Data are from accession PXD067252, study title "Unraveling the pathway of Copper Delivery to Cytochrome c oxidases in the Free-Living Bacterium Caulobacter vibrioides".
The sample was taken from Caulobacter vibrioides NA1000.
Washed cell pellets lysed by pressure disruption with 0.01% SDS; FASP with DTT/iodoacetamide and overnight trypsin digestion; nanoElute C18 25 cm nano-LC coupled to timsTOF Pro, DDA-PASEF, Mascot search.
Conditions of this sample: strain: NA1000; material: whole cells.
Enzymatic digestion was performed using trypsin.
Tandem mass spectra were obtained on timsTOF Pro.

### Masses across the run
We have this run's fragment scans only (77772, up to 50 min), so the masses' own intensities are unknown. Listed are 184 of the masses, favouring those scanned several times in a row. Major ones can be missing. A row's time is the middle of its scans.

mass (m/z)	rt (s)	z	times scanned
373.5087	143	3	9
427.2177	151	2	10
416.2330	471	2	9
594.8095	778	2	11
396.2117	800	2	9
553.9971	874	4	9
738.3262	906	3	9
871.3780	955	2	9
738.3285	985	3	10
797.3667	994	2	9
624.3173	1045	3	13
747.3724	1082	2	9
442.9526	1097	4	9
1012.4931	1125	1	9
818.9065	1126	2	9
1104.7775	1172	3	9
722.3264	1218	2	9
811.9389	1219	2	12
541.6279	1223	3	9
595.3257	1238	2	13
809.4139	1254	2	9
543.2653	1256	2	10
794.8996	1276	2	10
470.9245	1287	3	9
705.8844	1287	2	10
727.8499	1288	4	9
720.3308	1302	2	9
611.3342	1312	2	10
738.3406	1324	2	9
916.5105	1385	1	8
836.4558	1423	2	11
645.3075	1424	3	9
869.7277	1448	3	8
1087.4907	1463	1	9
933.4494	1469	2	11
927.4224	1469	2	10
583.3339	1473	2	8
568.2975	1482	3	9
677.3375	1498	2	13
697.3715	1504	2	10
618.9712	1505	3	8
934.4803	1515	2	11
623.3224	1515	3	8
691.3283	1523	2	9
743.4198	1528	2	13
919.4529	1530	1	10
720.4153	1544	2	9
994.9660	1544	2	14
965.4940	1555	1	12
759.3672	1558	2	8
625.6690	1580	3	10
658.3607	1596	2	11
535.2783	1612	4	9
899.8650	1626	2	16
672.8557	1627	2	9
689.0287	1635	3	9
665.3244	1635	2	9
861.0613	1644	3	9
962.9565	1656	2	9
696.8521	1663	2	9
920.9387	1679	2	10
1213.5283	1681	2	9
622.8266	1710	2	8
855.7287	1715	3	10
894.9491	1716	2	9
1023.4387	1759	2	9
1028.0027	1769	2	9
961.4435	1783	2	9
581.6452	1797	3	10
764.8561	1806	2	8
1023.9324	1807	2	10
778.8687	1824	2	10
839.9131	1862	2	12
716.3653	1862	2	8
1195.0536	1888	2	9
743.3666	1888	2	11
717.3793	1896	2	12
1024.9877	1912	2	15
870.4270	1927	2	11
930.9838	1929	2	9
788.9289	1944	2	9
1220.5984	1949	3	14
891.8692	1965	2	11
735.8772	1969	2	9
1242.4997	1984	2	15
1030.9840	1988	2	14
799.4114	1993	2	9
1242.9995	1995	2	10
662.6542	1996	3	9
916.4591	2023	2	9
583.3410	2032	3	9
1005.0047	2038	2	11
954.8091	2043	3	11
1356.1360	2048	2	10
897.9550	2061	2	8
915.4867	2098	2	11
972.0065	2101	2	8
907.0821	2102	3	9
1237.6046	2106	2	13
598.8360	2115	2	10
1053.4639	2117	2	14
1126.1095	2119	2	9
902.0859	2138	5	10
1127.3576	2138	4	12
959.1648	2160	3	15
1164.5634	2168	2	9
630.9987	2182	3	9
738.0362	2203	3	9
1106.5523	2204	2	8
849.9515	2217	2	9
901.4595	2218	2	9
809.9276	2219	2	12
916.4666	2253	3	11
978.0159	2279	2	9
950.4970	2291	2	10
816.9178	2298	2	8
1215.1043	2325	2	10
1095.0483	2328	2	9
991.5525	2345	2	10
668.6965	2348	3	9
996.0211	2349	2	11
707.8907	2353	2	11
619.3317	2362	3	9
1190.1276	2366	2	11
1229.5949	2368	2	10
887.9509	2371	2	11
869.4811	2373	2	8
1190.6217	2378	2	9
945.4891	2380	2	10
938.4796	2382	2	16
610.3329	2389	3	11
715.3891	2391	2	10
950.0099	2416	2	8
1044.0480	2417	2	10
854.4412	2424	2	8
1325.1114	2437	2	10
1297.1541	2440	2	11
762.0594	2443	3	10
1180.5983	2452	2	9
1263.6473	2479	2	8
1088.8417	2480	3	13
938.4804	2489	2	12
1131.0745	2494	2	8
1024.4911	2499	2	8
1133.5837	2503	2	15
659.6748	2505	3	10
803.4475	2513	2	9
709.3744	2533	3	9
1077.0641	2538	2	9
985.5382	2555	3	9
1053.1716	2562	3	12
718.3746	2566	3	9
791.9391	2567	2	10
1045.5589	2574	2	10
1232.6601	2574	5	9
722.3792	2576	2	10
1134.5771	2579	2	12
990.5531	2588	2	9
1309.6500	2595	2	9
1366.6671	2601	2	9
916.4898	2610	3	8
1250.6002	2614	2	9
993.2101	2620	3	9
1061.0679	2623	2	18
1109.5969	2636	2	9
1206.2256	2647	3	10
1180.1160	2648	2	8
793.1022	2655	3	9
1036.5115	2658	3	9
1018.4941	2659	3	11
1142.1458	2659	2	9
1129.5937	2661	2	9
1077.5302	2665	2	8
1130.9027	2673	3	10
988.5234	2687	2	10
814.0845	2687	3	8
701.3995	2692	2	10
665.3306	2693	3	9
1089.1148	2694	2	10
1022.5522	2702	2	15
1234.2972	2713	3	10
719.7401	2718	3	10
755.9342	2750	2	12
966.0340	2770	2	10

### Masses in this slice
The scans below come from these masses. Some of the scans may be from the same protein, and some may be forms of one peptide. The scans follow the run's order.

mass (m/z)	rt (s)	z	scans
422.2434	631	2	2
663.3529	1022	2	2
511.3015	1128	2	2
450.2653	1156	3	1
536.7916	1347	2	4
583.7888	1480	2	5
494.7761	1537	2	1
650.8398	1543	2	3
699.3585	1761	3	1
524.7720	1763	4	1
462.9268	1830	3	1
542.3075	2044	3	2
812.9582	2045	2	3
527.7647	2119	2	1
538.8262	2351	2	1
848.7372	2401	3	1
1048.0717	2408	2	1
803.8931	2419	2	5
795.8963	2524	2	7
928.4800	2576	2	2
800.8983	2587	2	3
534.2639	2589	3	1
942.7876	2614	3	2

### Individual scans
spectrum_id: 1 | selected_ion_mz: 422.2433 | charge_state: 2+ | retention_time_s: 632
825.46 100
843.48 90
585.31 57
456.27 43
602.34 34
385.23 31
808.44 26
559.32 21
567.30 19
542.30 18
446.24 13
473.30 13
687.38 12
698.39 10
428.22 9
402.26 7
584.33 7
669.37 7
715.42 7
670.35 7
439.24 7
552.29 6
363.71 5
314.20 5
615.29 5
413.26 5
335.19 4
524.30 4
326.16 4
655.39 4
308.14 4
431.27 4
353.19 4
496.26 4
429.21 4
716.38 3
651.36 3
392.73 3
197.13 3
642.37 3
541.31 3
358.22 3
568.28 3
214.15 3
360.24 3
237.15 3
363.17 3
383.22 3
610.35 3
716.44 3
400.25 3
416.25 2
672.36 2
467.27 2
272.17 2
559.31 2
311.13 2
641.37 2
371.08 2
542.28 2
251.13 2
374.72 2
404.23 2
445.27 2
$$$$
Ions assigned: y3 +ARR 402.26, y4 +A 473.30, y4++ 237.15, y5 +E 602.34, y6 +I 715.42, y6++ 358.22, b6 669.37, b6++ 335.19, y2-NH3 314.20, y3-NH3 385.23, y4-NH3 456.27, y5-H2O 584.33, y5-NH3 585.31, y6-NH3 698.39, b3-H2O 353.19, b6-H2O 651.36, a2 214.15, a6 641.37, parent 843.48, EAAR internal 428.22
Best match: QIEAARR (prob. 99%)

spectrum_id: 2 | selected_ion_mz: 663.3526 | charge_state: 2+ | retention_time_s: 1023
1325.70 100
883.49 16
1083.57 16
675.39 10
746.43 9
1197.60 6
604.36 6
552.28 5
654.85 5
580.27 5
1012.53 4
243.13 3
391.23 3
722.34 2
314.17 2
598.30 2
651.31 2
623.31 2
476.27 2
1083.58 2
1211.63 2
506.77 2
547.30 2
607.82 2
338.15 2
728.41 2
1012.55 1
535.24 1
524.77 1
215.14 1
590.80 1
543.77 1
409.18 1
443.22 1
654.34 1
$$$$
Ions assigned: y3 +PFK 391.23, y5 +GR 604.36, y6 +A 675.39, y7 +A 746.43, y8 +H 883.49, y9 +E 1012.53, y9++ 506.77, y10 +A 1083.57, b2 +IE 243.13, b3 +A 314.17, b4 +E 443.22, b5 +H 580.27, b6 +A 651.31, b7 +A 722.34, y11-NH3++ 598.30, a2 215.14, a5 552.28, parent-H2O++ 654.34, parent-NH3++ 654.85, parent 1325.70, AEH internal 338.15, AEHA internal 409.18
Best match: IEAEHAAGRPFK (prob. 99%)

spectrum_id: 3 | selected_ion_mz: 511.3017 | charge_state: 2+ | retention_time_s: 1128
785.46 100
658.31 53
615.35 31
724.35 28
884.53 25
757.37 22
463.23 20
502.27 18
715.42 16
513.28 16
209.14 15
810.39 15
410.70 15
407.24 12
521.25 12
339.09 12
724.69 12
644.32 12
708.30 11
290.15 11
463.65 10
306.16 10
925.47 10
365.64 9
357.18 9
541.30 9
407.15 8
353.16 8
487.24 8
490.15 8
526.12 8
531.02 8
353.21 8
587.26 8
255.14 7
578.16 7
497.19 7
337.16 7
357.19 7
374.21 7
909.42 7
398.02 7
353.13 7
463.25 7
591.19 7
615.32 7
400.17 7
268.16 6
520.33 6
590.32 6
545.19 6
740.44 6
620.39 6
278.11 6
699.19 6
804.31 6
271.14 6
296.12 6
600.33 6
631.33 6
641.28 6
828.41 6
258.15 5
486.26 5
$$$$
Ions assigned: y6 502.27, y7 +I 615.35, y9 +AV 785.46, y10 +V 884.53, b4 407.24, b5 +I 520.33, b8++ +GAG 353.21, y4-NH3 357.19, a2 209.14, AGAA internal 271.14
Best match: HVAVIGAGAAR (prob. 99%)

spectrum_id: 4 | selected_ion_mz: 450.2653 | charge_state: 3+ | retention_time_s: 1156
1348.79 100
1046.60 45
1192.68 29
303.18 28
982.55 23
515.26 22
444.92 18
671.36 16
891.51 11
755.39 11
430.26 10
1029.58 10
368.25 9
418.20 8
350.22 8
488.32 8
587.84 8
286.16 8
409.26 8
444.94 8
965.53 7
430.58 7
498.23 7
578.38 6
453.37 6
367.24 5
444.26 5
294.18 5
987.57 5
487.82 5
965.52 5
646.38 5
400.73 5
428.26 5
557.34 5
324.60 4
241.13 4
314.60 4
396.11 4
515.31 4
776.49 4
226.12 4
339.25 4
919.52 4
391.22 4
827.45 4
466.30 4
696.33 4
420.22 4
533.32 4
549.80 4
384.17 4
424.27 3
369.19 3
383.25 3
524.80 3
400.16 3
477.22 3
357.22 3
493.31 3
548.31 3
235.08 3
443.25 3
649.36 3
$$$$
Ions assigned: y2 +QR 303.18, y3 +D 418.20, y4 +P 515.26, y5 +R 671.36, y7++ +LT 443.25, y8 +P 982.55, y9++ +I 548.31, y10 +P 1192.68, b3 +RPI 367.24, b8++ 466.30, b9 +D 1046.60, b10++ +Q 587.84, y4-NH3 498.23, y6-NH3 755.39, y8-NH3 965.52, b3-NH3 350.22, b7-NH3++ 409.26, b9-NH3 1029.58, a3 339.25, parent-H2O+++ 444.26, parent 1348.79, RPD internal 369.19
Best match: RPIPLTRPDQR (prob. 99%)

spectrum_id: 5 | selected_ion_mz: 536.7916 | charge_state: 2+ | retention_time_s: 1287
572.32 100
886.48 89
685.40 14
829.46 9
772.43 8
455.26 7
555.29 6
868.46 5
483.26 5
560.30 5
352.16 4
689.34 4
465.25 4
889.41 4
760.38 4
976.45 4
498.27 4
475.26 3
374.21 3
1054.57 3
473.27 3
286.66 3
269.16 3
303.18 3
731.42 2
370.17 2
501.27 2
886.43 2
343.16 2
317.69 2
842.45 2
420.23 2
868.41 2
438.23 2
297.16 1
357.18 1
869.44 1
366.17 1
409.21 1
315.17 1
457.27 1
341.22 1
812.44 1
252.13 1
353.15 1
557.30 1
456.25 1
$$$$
Ions assigned: y2 +QR 303.18, y3 +A 374.21, y4 +T 475.26, y5 +P 572.32, y5++ 286.66, y6 +L 685.40, y7 +S 772.43, y8 +G 829.46, y9 +G 886.48, b6 501.27, y5-NH3 555.29, y9-H2O 868.46, y9-NH3 869.44, b5-H2O 370.17, b6-H2O 483.26, a6 473.27, GGSL internal 315.17
Best match: SVGGSLPTAQR (prob. 99%)

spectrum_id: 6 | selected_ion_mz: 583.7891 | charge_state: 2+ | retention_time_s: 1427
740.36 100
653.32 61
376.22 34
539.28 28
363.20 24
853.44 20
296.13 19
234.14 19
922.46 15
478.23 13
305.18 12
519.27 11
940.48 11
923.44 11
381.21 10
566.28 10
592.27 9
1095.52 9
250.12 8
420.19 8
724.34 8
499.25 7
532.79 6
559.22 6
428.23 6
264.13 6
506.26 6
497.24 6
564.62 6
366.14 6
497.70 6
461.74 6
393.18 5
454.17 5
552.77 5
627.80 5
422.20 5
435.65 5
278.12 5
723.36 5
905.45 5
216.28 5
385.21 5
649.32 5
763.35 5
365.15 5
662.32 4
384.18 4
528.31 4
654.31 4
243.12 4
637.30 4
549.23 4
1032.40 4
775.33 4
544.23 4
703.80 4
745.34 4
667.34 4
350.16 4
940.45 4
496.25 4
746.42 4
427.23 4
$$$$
Ions assigned: y2 +SK 234.14, y3 +A 305.18, y4 +A 376.22, y5 +Y 539.28, y6 +N 653.32, y7 +S 740.36, y8 +L 853.44, y8++ 427.23, y9 +S 940.48, y10++ +P 519.27, y9-H2O 922.46, y9-NH3 923.44, y9-H2O++ 461.74, b3-H2O 296.13, b5-H2O 496.25, NY-CO internal 250.12, NY internal 278.12, PSLS internal 385.21, YAAS internal 393.18, NYAA internal 420.19, LSNY internal 478.23, PSLSN internal 499.25, PSLSNY internal 662.32
Best match: EPSLSNYAASK (prob. 99%)

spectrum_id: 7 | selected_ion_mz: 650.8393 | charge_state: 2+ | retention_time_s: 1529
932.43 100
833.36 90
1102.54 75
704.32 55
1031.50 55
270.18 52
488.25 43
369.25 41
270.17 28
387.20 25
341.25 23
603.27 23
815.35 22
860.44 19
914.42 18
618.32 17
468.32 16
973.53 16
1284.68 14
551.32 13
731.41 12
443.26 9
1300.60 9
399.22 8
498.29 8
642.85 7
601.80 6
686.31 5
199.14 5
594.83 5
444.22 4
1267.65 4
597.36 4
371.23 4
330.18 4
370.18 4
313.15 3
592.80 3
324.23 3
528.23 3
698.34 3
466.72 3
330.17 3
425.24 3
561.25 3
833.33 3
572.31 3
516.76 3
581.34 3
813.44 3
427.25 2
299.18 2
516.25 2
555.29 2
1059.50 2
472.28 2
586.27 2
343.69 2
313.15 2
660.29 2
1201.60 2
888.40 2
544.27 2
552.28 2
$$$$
Ions assigned: y3 +PDR 387.20, y4 +T 488.25, y5 +D 603.27, y6 +T 704.32, y7 +E 833.36, y8 +V 932.43, y8++ 466.72, y9 +V 1031.50, y9++ 516.25, y10 +A 1102.54, y11 +V 1201.60, b2 +VV 199.14, b3 +A 270.18, b4 +V 369.25, b5 +V 468.32, b6 +E 597.36, b8 +TD 813.44, y3-NH3 370.18, y6-H2O 686.31, y7-H2O 815.35, y8-H2O 914.42, a4 341.25, VET internal 330.17, AVVE internal 399.22, y9++ M+1 516.76
Best match: VVAVVETDTPDR (prob. 99%)

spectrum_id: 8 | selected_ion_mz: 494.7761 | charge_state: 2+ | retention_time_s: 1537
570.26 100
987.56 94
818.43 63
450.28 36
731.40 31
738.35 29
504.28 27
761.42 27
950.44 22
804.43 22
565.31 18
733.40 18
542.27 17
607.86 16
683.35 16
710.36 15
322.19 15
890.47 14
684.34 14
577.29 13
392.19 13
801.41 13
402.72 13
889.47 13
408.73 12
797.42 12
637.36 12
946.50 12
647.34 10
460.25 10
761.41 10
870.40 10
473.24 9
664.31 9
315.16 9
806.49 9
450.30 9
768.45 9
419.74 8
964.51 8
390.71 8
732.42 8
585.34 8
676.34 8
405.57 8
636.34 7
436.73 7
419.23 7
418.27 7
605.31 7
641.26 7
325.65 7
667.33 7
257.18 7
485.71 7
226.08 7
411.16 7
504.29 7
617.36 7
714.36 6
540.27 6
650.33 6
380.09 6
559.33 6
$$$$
Ions assigned: y4 504.28, y5 +I 617.36, y6 +N 731.40, y7 +S 818.43, y8 +A 889.47, y7-NH3 801.41, y8-NH3++ 436.73, b8-NH3 797.42, y8 M+1 890.47
Best match: VASNILTDR (prob. 99%)
Looks chimeric with: LISDRPNPAPDAPADFRK, 4+, precursor 495.76. Ions: y3 450.28, y5 636.34, y6 733.40, y7 804.43, b9 964.51

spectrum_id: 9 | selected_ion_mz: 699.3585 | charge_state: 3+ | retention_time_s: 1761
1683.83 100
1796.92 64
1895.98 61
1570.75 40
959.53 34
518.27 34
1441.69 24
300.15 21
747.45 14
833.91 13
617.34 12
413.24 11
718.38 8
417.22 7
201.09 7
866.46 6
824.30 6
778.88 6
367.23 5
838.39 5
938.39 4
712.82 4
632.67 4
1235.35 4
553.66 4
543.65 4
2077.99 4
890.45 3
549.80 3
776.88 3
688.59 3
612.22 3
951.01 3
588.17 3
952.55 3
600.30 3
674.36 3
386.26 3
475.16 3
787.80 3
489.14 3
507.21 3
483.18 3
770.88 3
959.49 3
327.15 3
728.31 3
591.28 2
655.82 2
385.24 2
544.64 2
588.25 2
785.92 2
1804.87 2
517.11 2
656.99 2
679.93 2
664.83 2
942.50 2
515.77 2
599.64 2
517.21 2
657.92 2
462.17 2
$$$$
Ions assigned: y6 747.45, y8 +PD 959.53, y12 1441.69, y13 +E 1570.75, y14 +I 1683.83, y15 +I 1796.92, y16 +V 1895.98, y16+++ 632.67, b2 +AE 201.09, b3 +V 300.15, b4 +I 413.24, y8-NH3 942.50, y11-NH3++ 655.82, y13-H2O++ 776.88, y14-NH3++ 833.91, y15-NH3++ 890.45, a4 385.24, YRP internal 417.22, ENC[Carbamidomethyl]A internal 475.16, IENC[Carbamidomethyl] internal 517.21
Best match: AEVIIENC[Carbamidomethyl]AHPDYRPALK (prob. 90%)

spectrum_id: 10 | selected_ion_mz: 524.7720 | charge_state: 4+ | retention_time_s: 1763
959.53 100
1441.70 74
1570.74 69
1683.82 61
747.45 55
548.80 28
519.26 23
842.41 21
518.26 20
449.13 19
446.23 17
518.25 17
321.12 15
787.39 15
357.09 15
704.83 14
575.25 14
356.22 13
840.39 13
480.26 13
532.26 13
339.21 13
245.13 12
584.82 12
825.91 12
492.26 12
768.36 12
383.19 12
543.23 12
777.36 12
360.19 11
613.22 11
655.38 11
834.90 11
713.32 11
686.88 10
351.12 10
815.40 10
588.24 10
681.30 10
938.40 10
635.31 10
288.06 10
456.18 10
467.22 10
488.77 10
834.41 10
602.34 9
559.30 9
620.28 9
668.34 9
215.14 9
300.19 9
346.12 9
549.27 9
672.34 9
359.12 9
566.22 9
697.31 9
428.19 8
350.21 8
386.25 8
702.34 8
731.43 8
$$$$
The same neutral mass as scan 9, at another charge and at about the same time. The peaks in common include that scan's y6, y8, y12, y13 and y14.
Ions assigned: y6 747.45, y8 +PD 959.53, y8++ 480.26, y9++ +H 548.80, y12 +NC[Carbamidomethyl]A 1441.70, y13 +E 1570.74, y14 +I 1683.82, y14++ 842.41, b14++ 834.90, y13-NH3++ 777.36, NC[Carbamidomethyl]A internal 346.12
Best match: AEVIIENC[Carbamidomethyl]AHPDYRPALK (prob. 90%)

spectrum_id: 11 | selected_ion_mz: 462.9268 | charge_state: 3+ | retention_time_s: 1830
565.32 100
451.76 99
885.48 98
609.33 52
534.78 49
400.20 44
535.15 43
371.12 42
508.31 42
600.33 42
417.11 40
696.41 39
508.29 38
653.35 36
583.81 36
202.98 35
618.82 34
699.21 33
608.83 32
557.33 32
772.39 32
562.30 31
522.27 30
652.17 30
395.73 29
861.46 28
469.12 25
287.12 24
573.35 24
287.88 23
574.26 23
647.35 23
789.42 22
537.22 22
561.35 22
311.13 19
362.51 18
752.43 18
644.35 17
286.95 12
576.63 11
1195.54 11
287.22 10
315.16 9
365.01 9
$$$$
Ions assigned: y4 573.35, y6 +TD 789.42, y7++ +L 451.76, y8++ +I 508.29, y9++ +N 565.32, y10++ +S 608.83, y11++ +A 644.35, y6-NH3 772.39, y7-NH3 885.48
Best match: VASNILTDRLER (prob. 99%)

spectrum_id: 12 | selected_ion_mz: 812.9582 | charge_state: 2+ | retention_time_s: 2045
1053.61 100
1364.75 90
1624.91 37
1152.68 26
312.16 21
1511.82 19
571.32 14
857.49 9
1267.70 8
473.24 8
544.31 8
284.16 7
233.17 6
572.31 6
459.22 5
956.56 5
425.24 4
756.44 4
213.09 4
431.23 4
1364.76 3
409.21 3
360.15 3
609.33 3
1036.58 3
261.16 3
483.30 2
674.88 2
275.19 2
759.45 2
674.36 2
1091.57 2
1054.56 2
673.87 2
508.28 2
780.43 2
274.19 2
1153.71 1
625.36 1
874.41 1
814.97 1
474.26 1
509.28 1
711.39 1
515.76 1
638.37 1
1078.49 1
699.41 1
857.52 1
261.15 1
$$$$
Ions assigned: y2 +VR 274.19, y4 +AE 474.26, y5 +P 571.32, y6 +K 699.41, y7 +G 756.44, y8 +T 857.49, y9 +V 956.56, y10 +P 1053.61, y11 +V 1152.68, y12 +D 1267.70, y13 +P 1364.75, y14 +F 1511.82, b2 +IF 261.16, b4 +PD 473.24, b5 +V 572.31, y12-H2O++ 625.36, y13-H2O++ 673.87, y13-NH3++ 674.36, b10-H2O 1036.58, a2 233.17, a5 544.31, parent 1624.91, PD internal 213.09, PDV internal 312.16, FPD internal 360.15, PDVP internal 409.21, FPDV internal 459.22, PVTGK internal 483.30, PDVPVT internal 609.33
Best match: IFPDVPVTGKPAEVR (prob. 99%)

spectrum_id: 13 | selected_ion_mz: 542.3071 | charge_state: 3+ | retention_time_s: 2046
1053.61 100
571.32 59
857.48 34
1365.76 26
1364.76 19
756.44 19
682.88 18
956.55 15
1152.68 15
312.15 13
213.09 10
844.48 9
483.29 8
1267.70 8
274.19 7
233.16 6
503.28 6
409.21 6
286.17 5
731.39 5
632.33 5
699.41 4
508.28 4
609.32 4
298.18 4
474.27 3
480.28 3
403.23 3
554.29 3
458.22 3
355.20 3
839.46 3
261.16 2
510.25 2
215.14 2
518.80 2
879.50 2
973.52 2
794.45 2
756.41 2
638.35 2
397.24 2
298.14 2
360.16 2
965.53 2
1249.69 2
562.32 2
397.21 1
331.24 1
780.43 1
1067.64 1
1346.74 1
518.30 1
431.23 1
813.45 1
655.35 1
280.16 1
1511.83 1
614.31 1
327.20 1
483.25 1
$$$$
The same neutral mass as scan 12, at another charge and at about the same time. Recurring here: scan 12's y7, y8, y9, y10, y11, y12, y13 and y14.
Ions assigned: y2 +VR 274.19, y3 +E 403.23, y4 +A 474.27, y5 +P 571.32, y5++ 286.17, y6 +K 699.41, y7 +G 756.44, y8 +T 857.48, y9 +V 956.55, y10 +P 1053.61, y11 +V 1152.68, y12 +D 1267.70, y13 +P 1364.76, y13++ 682.88, y14 +F 1511.83, y14++ 756.41, b2 +IF 261.16, y10-H2O++ 518.30, y12-H2O 1249.69, y13-H2O 1346.74, b5-H2O 554.29, b10-H2O++ 518.80, a2 233.16, PD internal 213.09, PAE internal 298.14, PVT internal 298.18, PDV internal 312.15, PVTG internal 355.20, FPD internal 360.16, PAEV internal 397.21, VPVT internal 397.24, PDVP internal 409.21, PVTGK internal 483.29, PDVPV internal 508.28, PDVPVT internal 609.32, y13 M+1 1365.76
Best match: IFPDVPVTGKPAEVR (prob. 99%)

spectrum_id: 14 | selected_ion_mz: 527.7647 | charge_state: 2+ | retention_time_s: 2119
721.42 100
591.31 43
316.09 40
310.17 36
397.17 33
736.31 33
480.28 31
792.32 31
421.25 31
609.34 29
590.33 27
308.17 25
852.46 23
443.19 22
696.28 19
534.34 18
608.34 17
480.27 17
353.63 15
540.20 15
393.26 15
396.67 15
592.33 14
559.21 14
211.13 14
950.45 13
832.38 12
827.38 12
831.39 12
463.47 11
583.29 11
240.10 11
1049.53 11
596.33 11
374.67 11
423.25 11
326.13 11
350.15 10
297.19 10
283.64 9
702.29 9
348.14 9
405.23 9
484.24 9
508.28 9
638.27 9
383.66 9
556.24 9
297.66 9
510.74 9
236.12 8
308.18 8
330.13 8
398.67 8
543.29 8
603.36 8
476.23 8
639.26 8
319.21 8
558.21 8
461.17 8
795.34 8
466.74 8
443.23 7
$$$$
Ions assigned: y2 +YK 310.17, y3 +L 423.25, y4 +G 480.28, y5 +Q 608.34, y6 +L 721.42, y7 +M 852.46, y5-NH3 591.31, b3-H2O 316.09, b5-NH3 558.21
Best match: DSMLQGLYK (prob. 99%)

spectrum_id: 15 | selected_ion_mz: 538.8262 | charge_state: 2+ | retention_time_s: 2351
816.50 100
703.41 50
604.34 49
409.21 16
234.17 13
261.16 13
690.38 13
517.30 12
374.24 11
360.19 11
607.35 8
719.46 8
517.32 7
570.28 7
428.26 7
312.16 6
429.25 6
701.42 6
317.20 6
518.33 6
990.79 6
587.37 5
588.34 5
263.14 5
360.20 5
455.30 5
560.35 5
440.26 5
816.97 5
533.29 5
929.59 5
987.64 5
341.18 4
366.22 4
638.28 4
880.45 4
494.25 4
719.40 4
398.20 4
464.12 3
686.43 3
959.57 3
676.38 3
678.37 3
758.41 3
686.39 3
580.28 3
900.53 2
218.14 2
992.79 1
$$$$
Ions assigned: y5 517.30, y6 +S 604.34, y7 +V 703.41, y8 +L 816.50, y9 +I 929.59, b2 +FI 261.16, b3 +L 374.24, b5 +VS 560.35, y7-NH3 686.39, b4-H2O 455.30
Best match: FILVSSLAAR (prob. 99%)

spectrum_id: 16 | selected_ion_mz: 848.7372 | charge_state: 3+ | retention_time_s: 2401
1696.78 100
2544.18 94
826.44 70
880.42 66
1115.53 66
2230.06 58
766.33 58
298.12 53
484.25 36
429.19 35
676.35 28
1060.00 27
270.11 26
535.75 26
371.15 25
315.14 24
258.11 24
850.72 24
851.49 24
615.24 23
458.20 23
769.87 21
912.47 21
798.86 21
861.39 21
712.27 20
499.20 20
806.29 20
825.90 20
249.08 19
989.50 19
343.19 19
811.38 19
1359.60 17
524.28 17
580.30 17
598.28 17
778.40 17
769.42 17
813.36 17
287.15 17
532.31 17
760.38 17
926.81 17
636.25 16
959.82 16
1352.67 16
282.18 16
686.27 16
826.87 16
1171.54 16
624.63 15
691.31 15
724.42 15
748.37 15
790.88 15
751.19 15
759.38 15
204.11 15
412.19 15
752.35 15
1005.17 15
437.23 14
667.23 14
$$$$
Ions assigned: y4 484.25, y7 +TAL 769.42, y8 +G 826.44, y9 +Y 989.50, y13++ 759.38, y20 2230.06, y20++ 1115.53, b2 +WQ 315.14, b3 +N 429.19, b2-NH3 298.12, a2 287.15, PAL internal 282.18
Best match: WQNPALEGMHDIYYGTALPPDR (prob. 90%)

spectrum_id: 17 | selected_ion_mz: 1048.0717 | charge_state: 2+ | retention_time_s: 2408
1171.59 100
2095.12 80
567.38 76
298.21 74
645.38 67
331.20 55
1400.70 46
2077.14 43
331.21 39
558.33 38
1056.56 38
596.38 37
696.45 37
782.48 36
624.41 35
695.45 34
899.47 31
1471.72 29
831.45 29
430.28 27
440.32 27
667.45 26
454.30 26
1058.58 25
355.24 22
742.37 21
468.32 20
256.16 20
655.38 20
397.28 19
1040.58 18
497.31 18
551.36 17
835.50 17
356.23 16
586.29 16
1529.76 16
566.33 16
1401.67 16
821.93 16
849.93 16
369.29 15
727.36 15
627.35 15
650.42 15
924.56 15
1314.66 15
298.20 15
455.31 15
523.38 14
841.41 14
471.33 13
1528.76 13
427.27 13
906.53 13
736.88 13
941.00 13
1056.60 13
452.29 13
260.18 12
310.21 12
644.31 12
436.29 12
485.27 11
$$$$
Ions assigned: y3 +VGR 331.21, y4 +V 430.28, y6 +GA 558.33, y7 +S 645.38, y8 +W 831.45, y10 +PQ 1056.56, y11 +D 1171.59, y11++ 586.29, y14 +SAA 1400.70, y15 +A 1471.72, y16 +G 1528.76, y18++ +GL 849.93, y19++ +V 899.47, b3 +VVV 298.21, b4 +V 397.28, b5 +G 454.30, b6 +L 567.38, b7 +G 624.41, b8 +A 695.45, b9 +S 782.48, b11 +AA 924.56, y7-H2O 627.35, y15-H2O++ 727.36, y18-NH3++ 841.41, b5-H2O 436.29, b10-H2O 835.50, b11-H2O 906.53, a4 369.29, a8 667.45, VVVG internal 355.24, y16 M+1 1529.76
Best match: VVVVGLGASAADPQWSGAVVGR (prob. 99%)

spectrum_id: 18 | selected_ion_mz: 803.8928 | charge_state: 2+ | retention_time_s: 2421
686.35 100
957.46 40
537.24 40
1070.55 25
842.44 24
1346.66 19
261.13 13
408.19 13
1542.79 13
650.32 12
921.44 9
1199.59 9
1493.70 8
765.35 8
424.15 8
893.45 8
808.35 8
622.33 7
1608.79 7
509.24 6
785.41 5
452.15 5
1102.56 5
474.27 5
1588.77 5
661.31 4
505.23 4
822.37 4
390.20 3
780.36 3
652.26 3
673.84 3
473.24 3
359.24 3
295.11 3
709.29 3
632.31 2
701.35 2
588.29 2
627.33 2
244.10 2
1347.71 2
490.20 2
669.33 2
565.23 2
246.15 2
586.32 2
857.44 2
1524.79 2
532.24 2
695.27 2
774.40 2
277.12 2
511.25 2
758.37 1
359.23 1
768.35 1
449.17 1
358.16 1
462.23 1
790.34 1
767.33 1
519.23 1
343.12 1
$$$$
Ions assigned: y2 +AR 246.15, y3 +I 359.24, y4 +D 474.27, y6 +PD 686.35, y7 +V 785.41, y8 +G 842.44, y9 +D 957.46, y10 +I 1070.55, y11 +E 1199.59, y12 +F 1346.66, y12++ 673.84, y13 +M[Oxidation] 1493.70, b2 +IM[Oxidation] 261.13, b3 +F 408.19, b4 +E 537.24, b5 +I 650.32, b6 +D 765.35, b7 +G 822.37, b8 +V 921.44, y6-NH3 669.33, b4-CH4SO 473.24, b4-H2O 519.23, b5-CH4SO 586.32, b5-H2O 632.31, b6-CH4SO 701.35, b7-CH4SO 758.37, b8-CH4SO 857.44, a4 509.24, a5 622.33, a8 893.45, FE internal 277.12, M[Oxidation]F internal 295.11, EID internal 358.16, FEI internal 390.20, M[Oxidation]FE internal 424.15, FEID internal 505.23
Best match: IM[Oxidation]FEIDGVPDDIAR (prob. 99%)

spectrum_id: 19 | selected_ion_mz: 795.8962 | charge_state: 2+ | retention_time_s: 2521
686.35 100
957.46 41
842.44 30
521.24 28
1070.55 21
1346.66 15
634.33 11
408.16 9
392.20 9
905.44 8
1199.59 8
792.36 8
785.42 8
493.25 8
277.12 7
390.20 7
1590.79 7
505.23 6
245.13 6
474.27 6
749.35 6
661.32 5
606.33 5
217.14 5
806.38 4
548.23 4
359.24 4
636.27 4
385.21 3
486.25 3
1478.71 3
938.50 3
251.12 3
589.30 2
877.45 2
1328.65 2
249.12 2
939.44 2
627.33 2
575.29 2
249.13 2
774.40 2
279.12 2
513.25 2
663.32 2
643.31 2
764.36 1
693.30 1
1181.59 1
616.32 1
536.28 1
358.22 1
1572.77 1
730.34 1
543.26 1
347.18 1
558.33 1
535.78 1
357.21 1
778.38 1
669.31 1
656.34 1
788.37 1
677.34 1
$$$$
Against scan 18, this peptide measures about 15.99 Da lighter. Shared peaks include that scan's y4, y6, y7, y8, y9, y10, y11 and y12. Moved by the same mass: that scan's b2 to 245.13, b3 to 392.20, b4 to 521.24, b5 to 634.33, b6 to 749.35.
Ions assigned: y3 +IAR 359.24, y4 +D 474.27, y5 +D 589.30, y6 +P 686.35, y7 +V 785.42, y8 +G 842.44, y9 +D 957.46, y10 +I 1070.55, y10++ 535.78, y11 +E 1199.59, y12 +F 1346.66, b2 +IM 245.13, b3 +F 392.20, b4 +E 521.24, b5 +I 634.33, b6 +D 749.35, b7 +G 806.38, b8 +V 905.44, y11-H2O 1181.59, y12-H2O 1328.65, b5-H2O 616.32, b7-H2O 788.37, a2 217.14, a4 493.25, a5 606.33, a7 778.38, a8 877.45, parent 1590.79, FE-CO internal 249.12, MF-CO internal 251.12, FE internal 277.12, MF internal 279.12, IDGV internal 385.21, FEI internal 390.20, MFE internal 408.16, FEID internal 505.23, y10++ M+1 536.28
Best match: IMFEIDGVPDDIAR (prob. 99%)

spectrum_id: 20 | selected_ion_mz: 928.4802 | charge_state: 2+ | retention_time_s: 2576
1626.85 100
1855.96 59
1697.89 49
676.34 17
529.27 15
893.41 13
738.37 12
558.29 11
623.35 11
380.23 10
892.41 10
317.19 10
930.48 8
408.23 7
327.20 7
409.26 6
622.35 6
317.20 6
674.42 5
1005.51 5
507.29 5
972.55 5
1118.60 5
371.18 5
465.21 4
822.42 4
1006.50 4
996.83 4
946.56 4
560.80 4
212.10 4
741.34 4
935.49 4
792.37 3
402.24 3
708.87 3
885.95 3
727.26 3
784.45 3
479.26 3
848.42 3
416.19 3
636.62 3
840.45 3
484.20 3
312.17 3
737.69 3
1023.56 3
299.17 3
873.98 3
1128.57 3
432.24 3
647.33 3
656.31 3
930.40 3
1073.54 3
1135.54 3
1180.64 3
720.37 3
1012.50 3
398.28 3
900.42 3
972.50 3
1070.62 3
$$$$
Ions assigned: y3 +AAR 317.19, y5 +PD 529.27, y6 +F 676.34, y8 +TD 892.41, y9 +I 1005.51, y10 +L 1118.60, y16 1626.85, y17 +A 1697.89, b9 738.37, b13 1180.64, y17-H2O++ 840.45, b3-H2O 212.10, b9-H2O 720.37, parent 1855.96, PGGPV internal 408.23
Best match: SAAPGGPVTLITDFPDAAR (prob. 90%)

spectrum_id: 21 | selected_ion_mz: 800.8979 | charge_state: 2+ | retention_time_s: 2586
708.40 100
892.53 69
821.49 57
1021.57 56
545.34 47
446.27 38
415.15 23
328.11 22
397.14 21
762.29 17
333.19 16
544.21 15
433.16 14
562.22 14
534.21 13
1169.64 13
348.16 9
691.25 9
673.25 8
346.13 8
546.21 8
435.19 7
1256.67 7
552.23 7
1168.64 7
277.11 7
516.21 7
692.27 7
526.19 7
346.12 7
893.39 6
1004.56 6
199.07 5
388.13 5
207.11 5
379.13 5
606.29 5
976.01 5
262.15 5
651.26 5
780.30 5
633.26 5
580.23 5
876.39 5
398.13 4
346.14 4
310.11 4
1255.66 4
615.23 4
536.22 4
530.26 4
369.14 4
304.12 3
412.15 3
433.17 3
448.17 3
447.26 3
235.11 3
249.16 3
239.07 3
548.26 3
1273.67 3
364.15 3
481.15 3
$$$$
Ions assigned: y2 +SR 262.15, y3 +A 333.19, y4 +L 446.27, y5 +V 545.34, y6 +Y 708.40, y7 +L 821.49, y8 +A 892.53, y9 +E 1021.57, y10 +F 1168.64, y11 +S 1255.66, b3 +ESE 346.13, b4 +S 433.16, b5 +F 580.23, b7 +EA 780.30, b8 +L 893.39, b2-H2O 199.07, b3-H2O 328.11, b4-H2O 415.15, b5-H2O 562.22, b6-H2O 691.25, b7-H2O 762.29, a5 552.23, SF-CO internal 207.11, SF internal 235.11, SES internal 304.12, ESF-H2O internal 346.14, FEA internal 348.16, ESF internal 364.15, SFEA internal 435.19
Best match: ESESFEALYVLASR (prob. 99%)

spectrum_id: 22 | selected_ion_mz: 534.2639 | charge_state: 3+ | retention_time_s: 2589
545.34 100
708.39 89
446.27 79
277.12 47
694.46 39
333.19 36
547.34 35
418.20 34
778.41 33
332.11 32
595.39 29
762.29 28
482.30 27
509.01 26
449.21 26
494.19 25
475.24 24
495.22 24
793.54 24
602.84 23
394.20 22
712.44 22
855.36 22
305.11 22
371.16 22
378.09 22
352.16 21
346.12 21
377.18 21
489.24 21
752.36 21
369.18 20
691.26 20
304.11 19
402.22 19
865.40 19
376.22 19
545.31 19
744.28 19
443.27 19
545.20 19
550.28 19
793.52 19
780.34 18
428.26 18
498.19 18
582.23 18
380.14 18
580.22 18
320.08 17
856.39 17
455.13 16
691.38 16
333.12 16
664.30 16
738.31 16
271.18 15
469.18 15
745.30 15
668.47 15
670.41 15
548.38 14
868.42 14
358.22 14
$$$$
The same neutral mass as scan 21, in a different charge state and at about the same time. The peaks in common include scan 21's b3, b5, y3, y4, y5 and y6.
Ions assigned: y3 +ASR 333.19, y4 +L 446.27, y5 +V 545.34, y6 +Y 708.39, b3 +ESE 346.12, b5 +SF 580.22, y4-H2O 428.26, y6-NH3 691.38, b6-H2O 691.26, b7-H2O 762.29, SES internal 304.11, LYV internal 376.22
Best match: ESESFEALYVLASR (prob. 85%); else EAESFESLYVLASR (prob. 5%)
The evidence is split between these peptides.

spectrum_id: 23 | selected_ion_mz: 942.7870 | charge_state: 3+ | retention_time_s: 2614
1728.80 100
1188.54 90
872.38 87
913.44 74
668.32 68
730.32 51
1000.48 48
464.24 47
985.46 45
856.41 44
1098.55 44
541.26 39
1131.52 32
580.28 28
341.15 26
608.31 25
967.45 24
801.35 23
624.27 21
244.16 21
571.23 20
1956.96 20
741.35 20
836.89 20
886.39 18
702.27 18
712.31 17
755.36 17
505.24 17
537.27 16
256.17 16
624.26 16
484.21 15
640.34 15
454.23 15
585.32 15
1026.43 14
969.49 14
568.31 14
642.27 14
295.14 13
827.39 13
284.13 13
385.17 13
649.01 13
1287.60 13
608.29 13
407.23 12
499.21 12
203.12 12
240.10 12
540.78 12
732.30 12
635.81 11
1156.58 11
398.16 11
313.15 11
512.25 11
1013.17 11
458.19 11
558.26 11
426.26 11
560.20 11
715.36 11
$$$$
Ions assigned: y2 +PK 244.16, y3 +Y 407.23, y4 +G 464.24, y6 +GS 608.31, y8 +FT 856.41, y9 +G 913.44, y10 +S 1000.48, y11 +M 1131.52, y12 +G 1188.54, y13 +V 1287.60, y18 1728.80, b7 730.32, b8 +A 801.35, b9 +A 872.38, b10 +L 985.46, b11 +I 1098.55, y17-H2O++ 827.39, y20-NH3++ 969.49, b7-H2O 712.31, b10-H2O 967.45, a2 203.12, AAL internal 256.17, PGE internal 284.13, GPGE internal 341.15, PGET internal 385.17, PGETVG internal 541.26
Best match: VMSPEDAAALIGPGETVGMSGFTGSGYPK (prob. 98%)

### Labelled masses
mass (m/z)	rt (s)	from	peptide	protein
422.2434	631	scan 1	QIEAARR	rplP
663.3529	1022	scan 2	IEAEHAAGRPFK	Succinyl-CoA:coenzyme A transferase (A0A0H3CG62)
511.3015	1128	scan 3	HVAVIGAGAAR	LysR-family transcriptional regulator (A0A0H3CBI5)
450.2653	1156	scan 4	RPIPLTRPDQR	Succinyl-CoA:coenzyme A transferase (A0A0H3CG62)
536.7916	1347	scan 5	SVGGSLPTAQR	cheE
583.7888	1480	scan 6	EPSLSNYAASK	cerR
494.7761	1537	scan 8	VASNILTDR	MarR-family transcriptional regulator (A0A0H3CE90)
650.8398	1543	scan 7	VVAVVETDTPDR	Succinyl-CoA:coenzyme A transferase (A0A0H3CG62)
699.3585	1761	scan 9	AEVIIENC[Carbamidomethyl]AHPDYRPALK	Succinyl-CoA:coenzyme A transferase (A0A0H3CG62)
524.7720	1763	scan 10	AEVIIENC[Carbamidomethyl]AHPDYRPALK	Succinyl-CoA:coenzyme A transferase (A0A0H3CG62)
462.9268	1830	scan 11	VASNILTDRLER	MarR-family transcriptional regulator (A0A0H3CE90)
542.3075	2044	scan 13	IFPDVPVTGKPAEVR	rplP
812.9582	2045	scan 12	IFPDVPVTGKPAEVR	rplP
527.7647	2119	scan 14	DSMLQGLYK	cheE
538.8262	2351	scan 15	FILVSSLAAR	cerR
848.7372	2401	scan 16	WQNPALEGMHDIYYGTALPPDR	Succinyl-CoA:coenzyme A transferase (A0A0H3CG62)
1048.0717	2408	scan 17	VVVVGLGASAADPQWSGAVVGR	pepA
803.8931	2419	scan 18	IM[Oxidation]FEIDGVPDDIAR	rplP
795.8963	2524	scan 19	IMFEIDGVPDDIAR	rplP
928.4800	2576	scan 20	SAAPGGPVTLITDFPDAAR	pepA
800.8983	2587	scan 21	ESESFEALYVLASR	cheE
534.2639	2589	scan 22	ESESFEALYVLASR	cheE
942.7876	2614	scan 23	VMSPEDAAALIGPGETVGMSGFTGSGYPK	Succinyl-CoA:coenzyme A transferase (A0A0H3CG62)

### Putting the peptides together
- Scans 1, 12, 13, 18 and 19: 3 peptides of Large ribosomal subunit protein uL16 (rplP, B8H4E1). These scans cover residues 46-52, 68-82 and 102-115 of its 143 residues.
- Scans 2, 4, 7, 9, 10, 16 and 23: 6 peptides of Succinyl-CoA:coenzyme A transferase (CCNA_03840, A0A0H3CG62). These scans cover residues 25-53, 63-74, 182-214, 227-238 and 460-477 of its 514 residues.
- Scans 5, 14, 21 and 22: 3 peptides of CheE protein (cheE, A0A0H3C6W4). These scans cover residues 65-78 and 128-147 of its 156 residues.
- Scans 6 and 15: 2 peptides of Ceramide reductase (cerR, A0A0H3C8X7). These scans cover residues 111-131 of its 317 residues.
- Scans 8 and 11: 2 peptides of MarR-family transcriptional regulator (CCNA_03210, A0A0H3CE90). These scans cover residues 219-230 of its 317 residues.
- Scans 17 and 20: 2 peptides of Probable cytosol aminopeptidase (pepA, A0A0H3C759). These scans cover residues 112-133 and 177-195 of its 537 residues.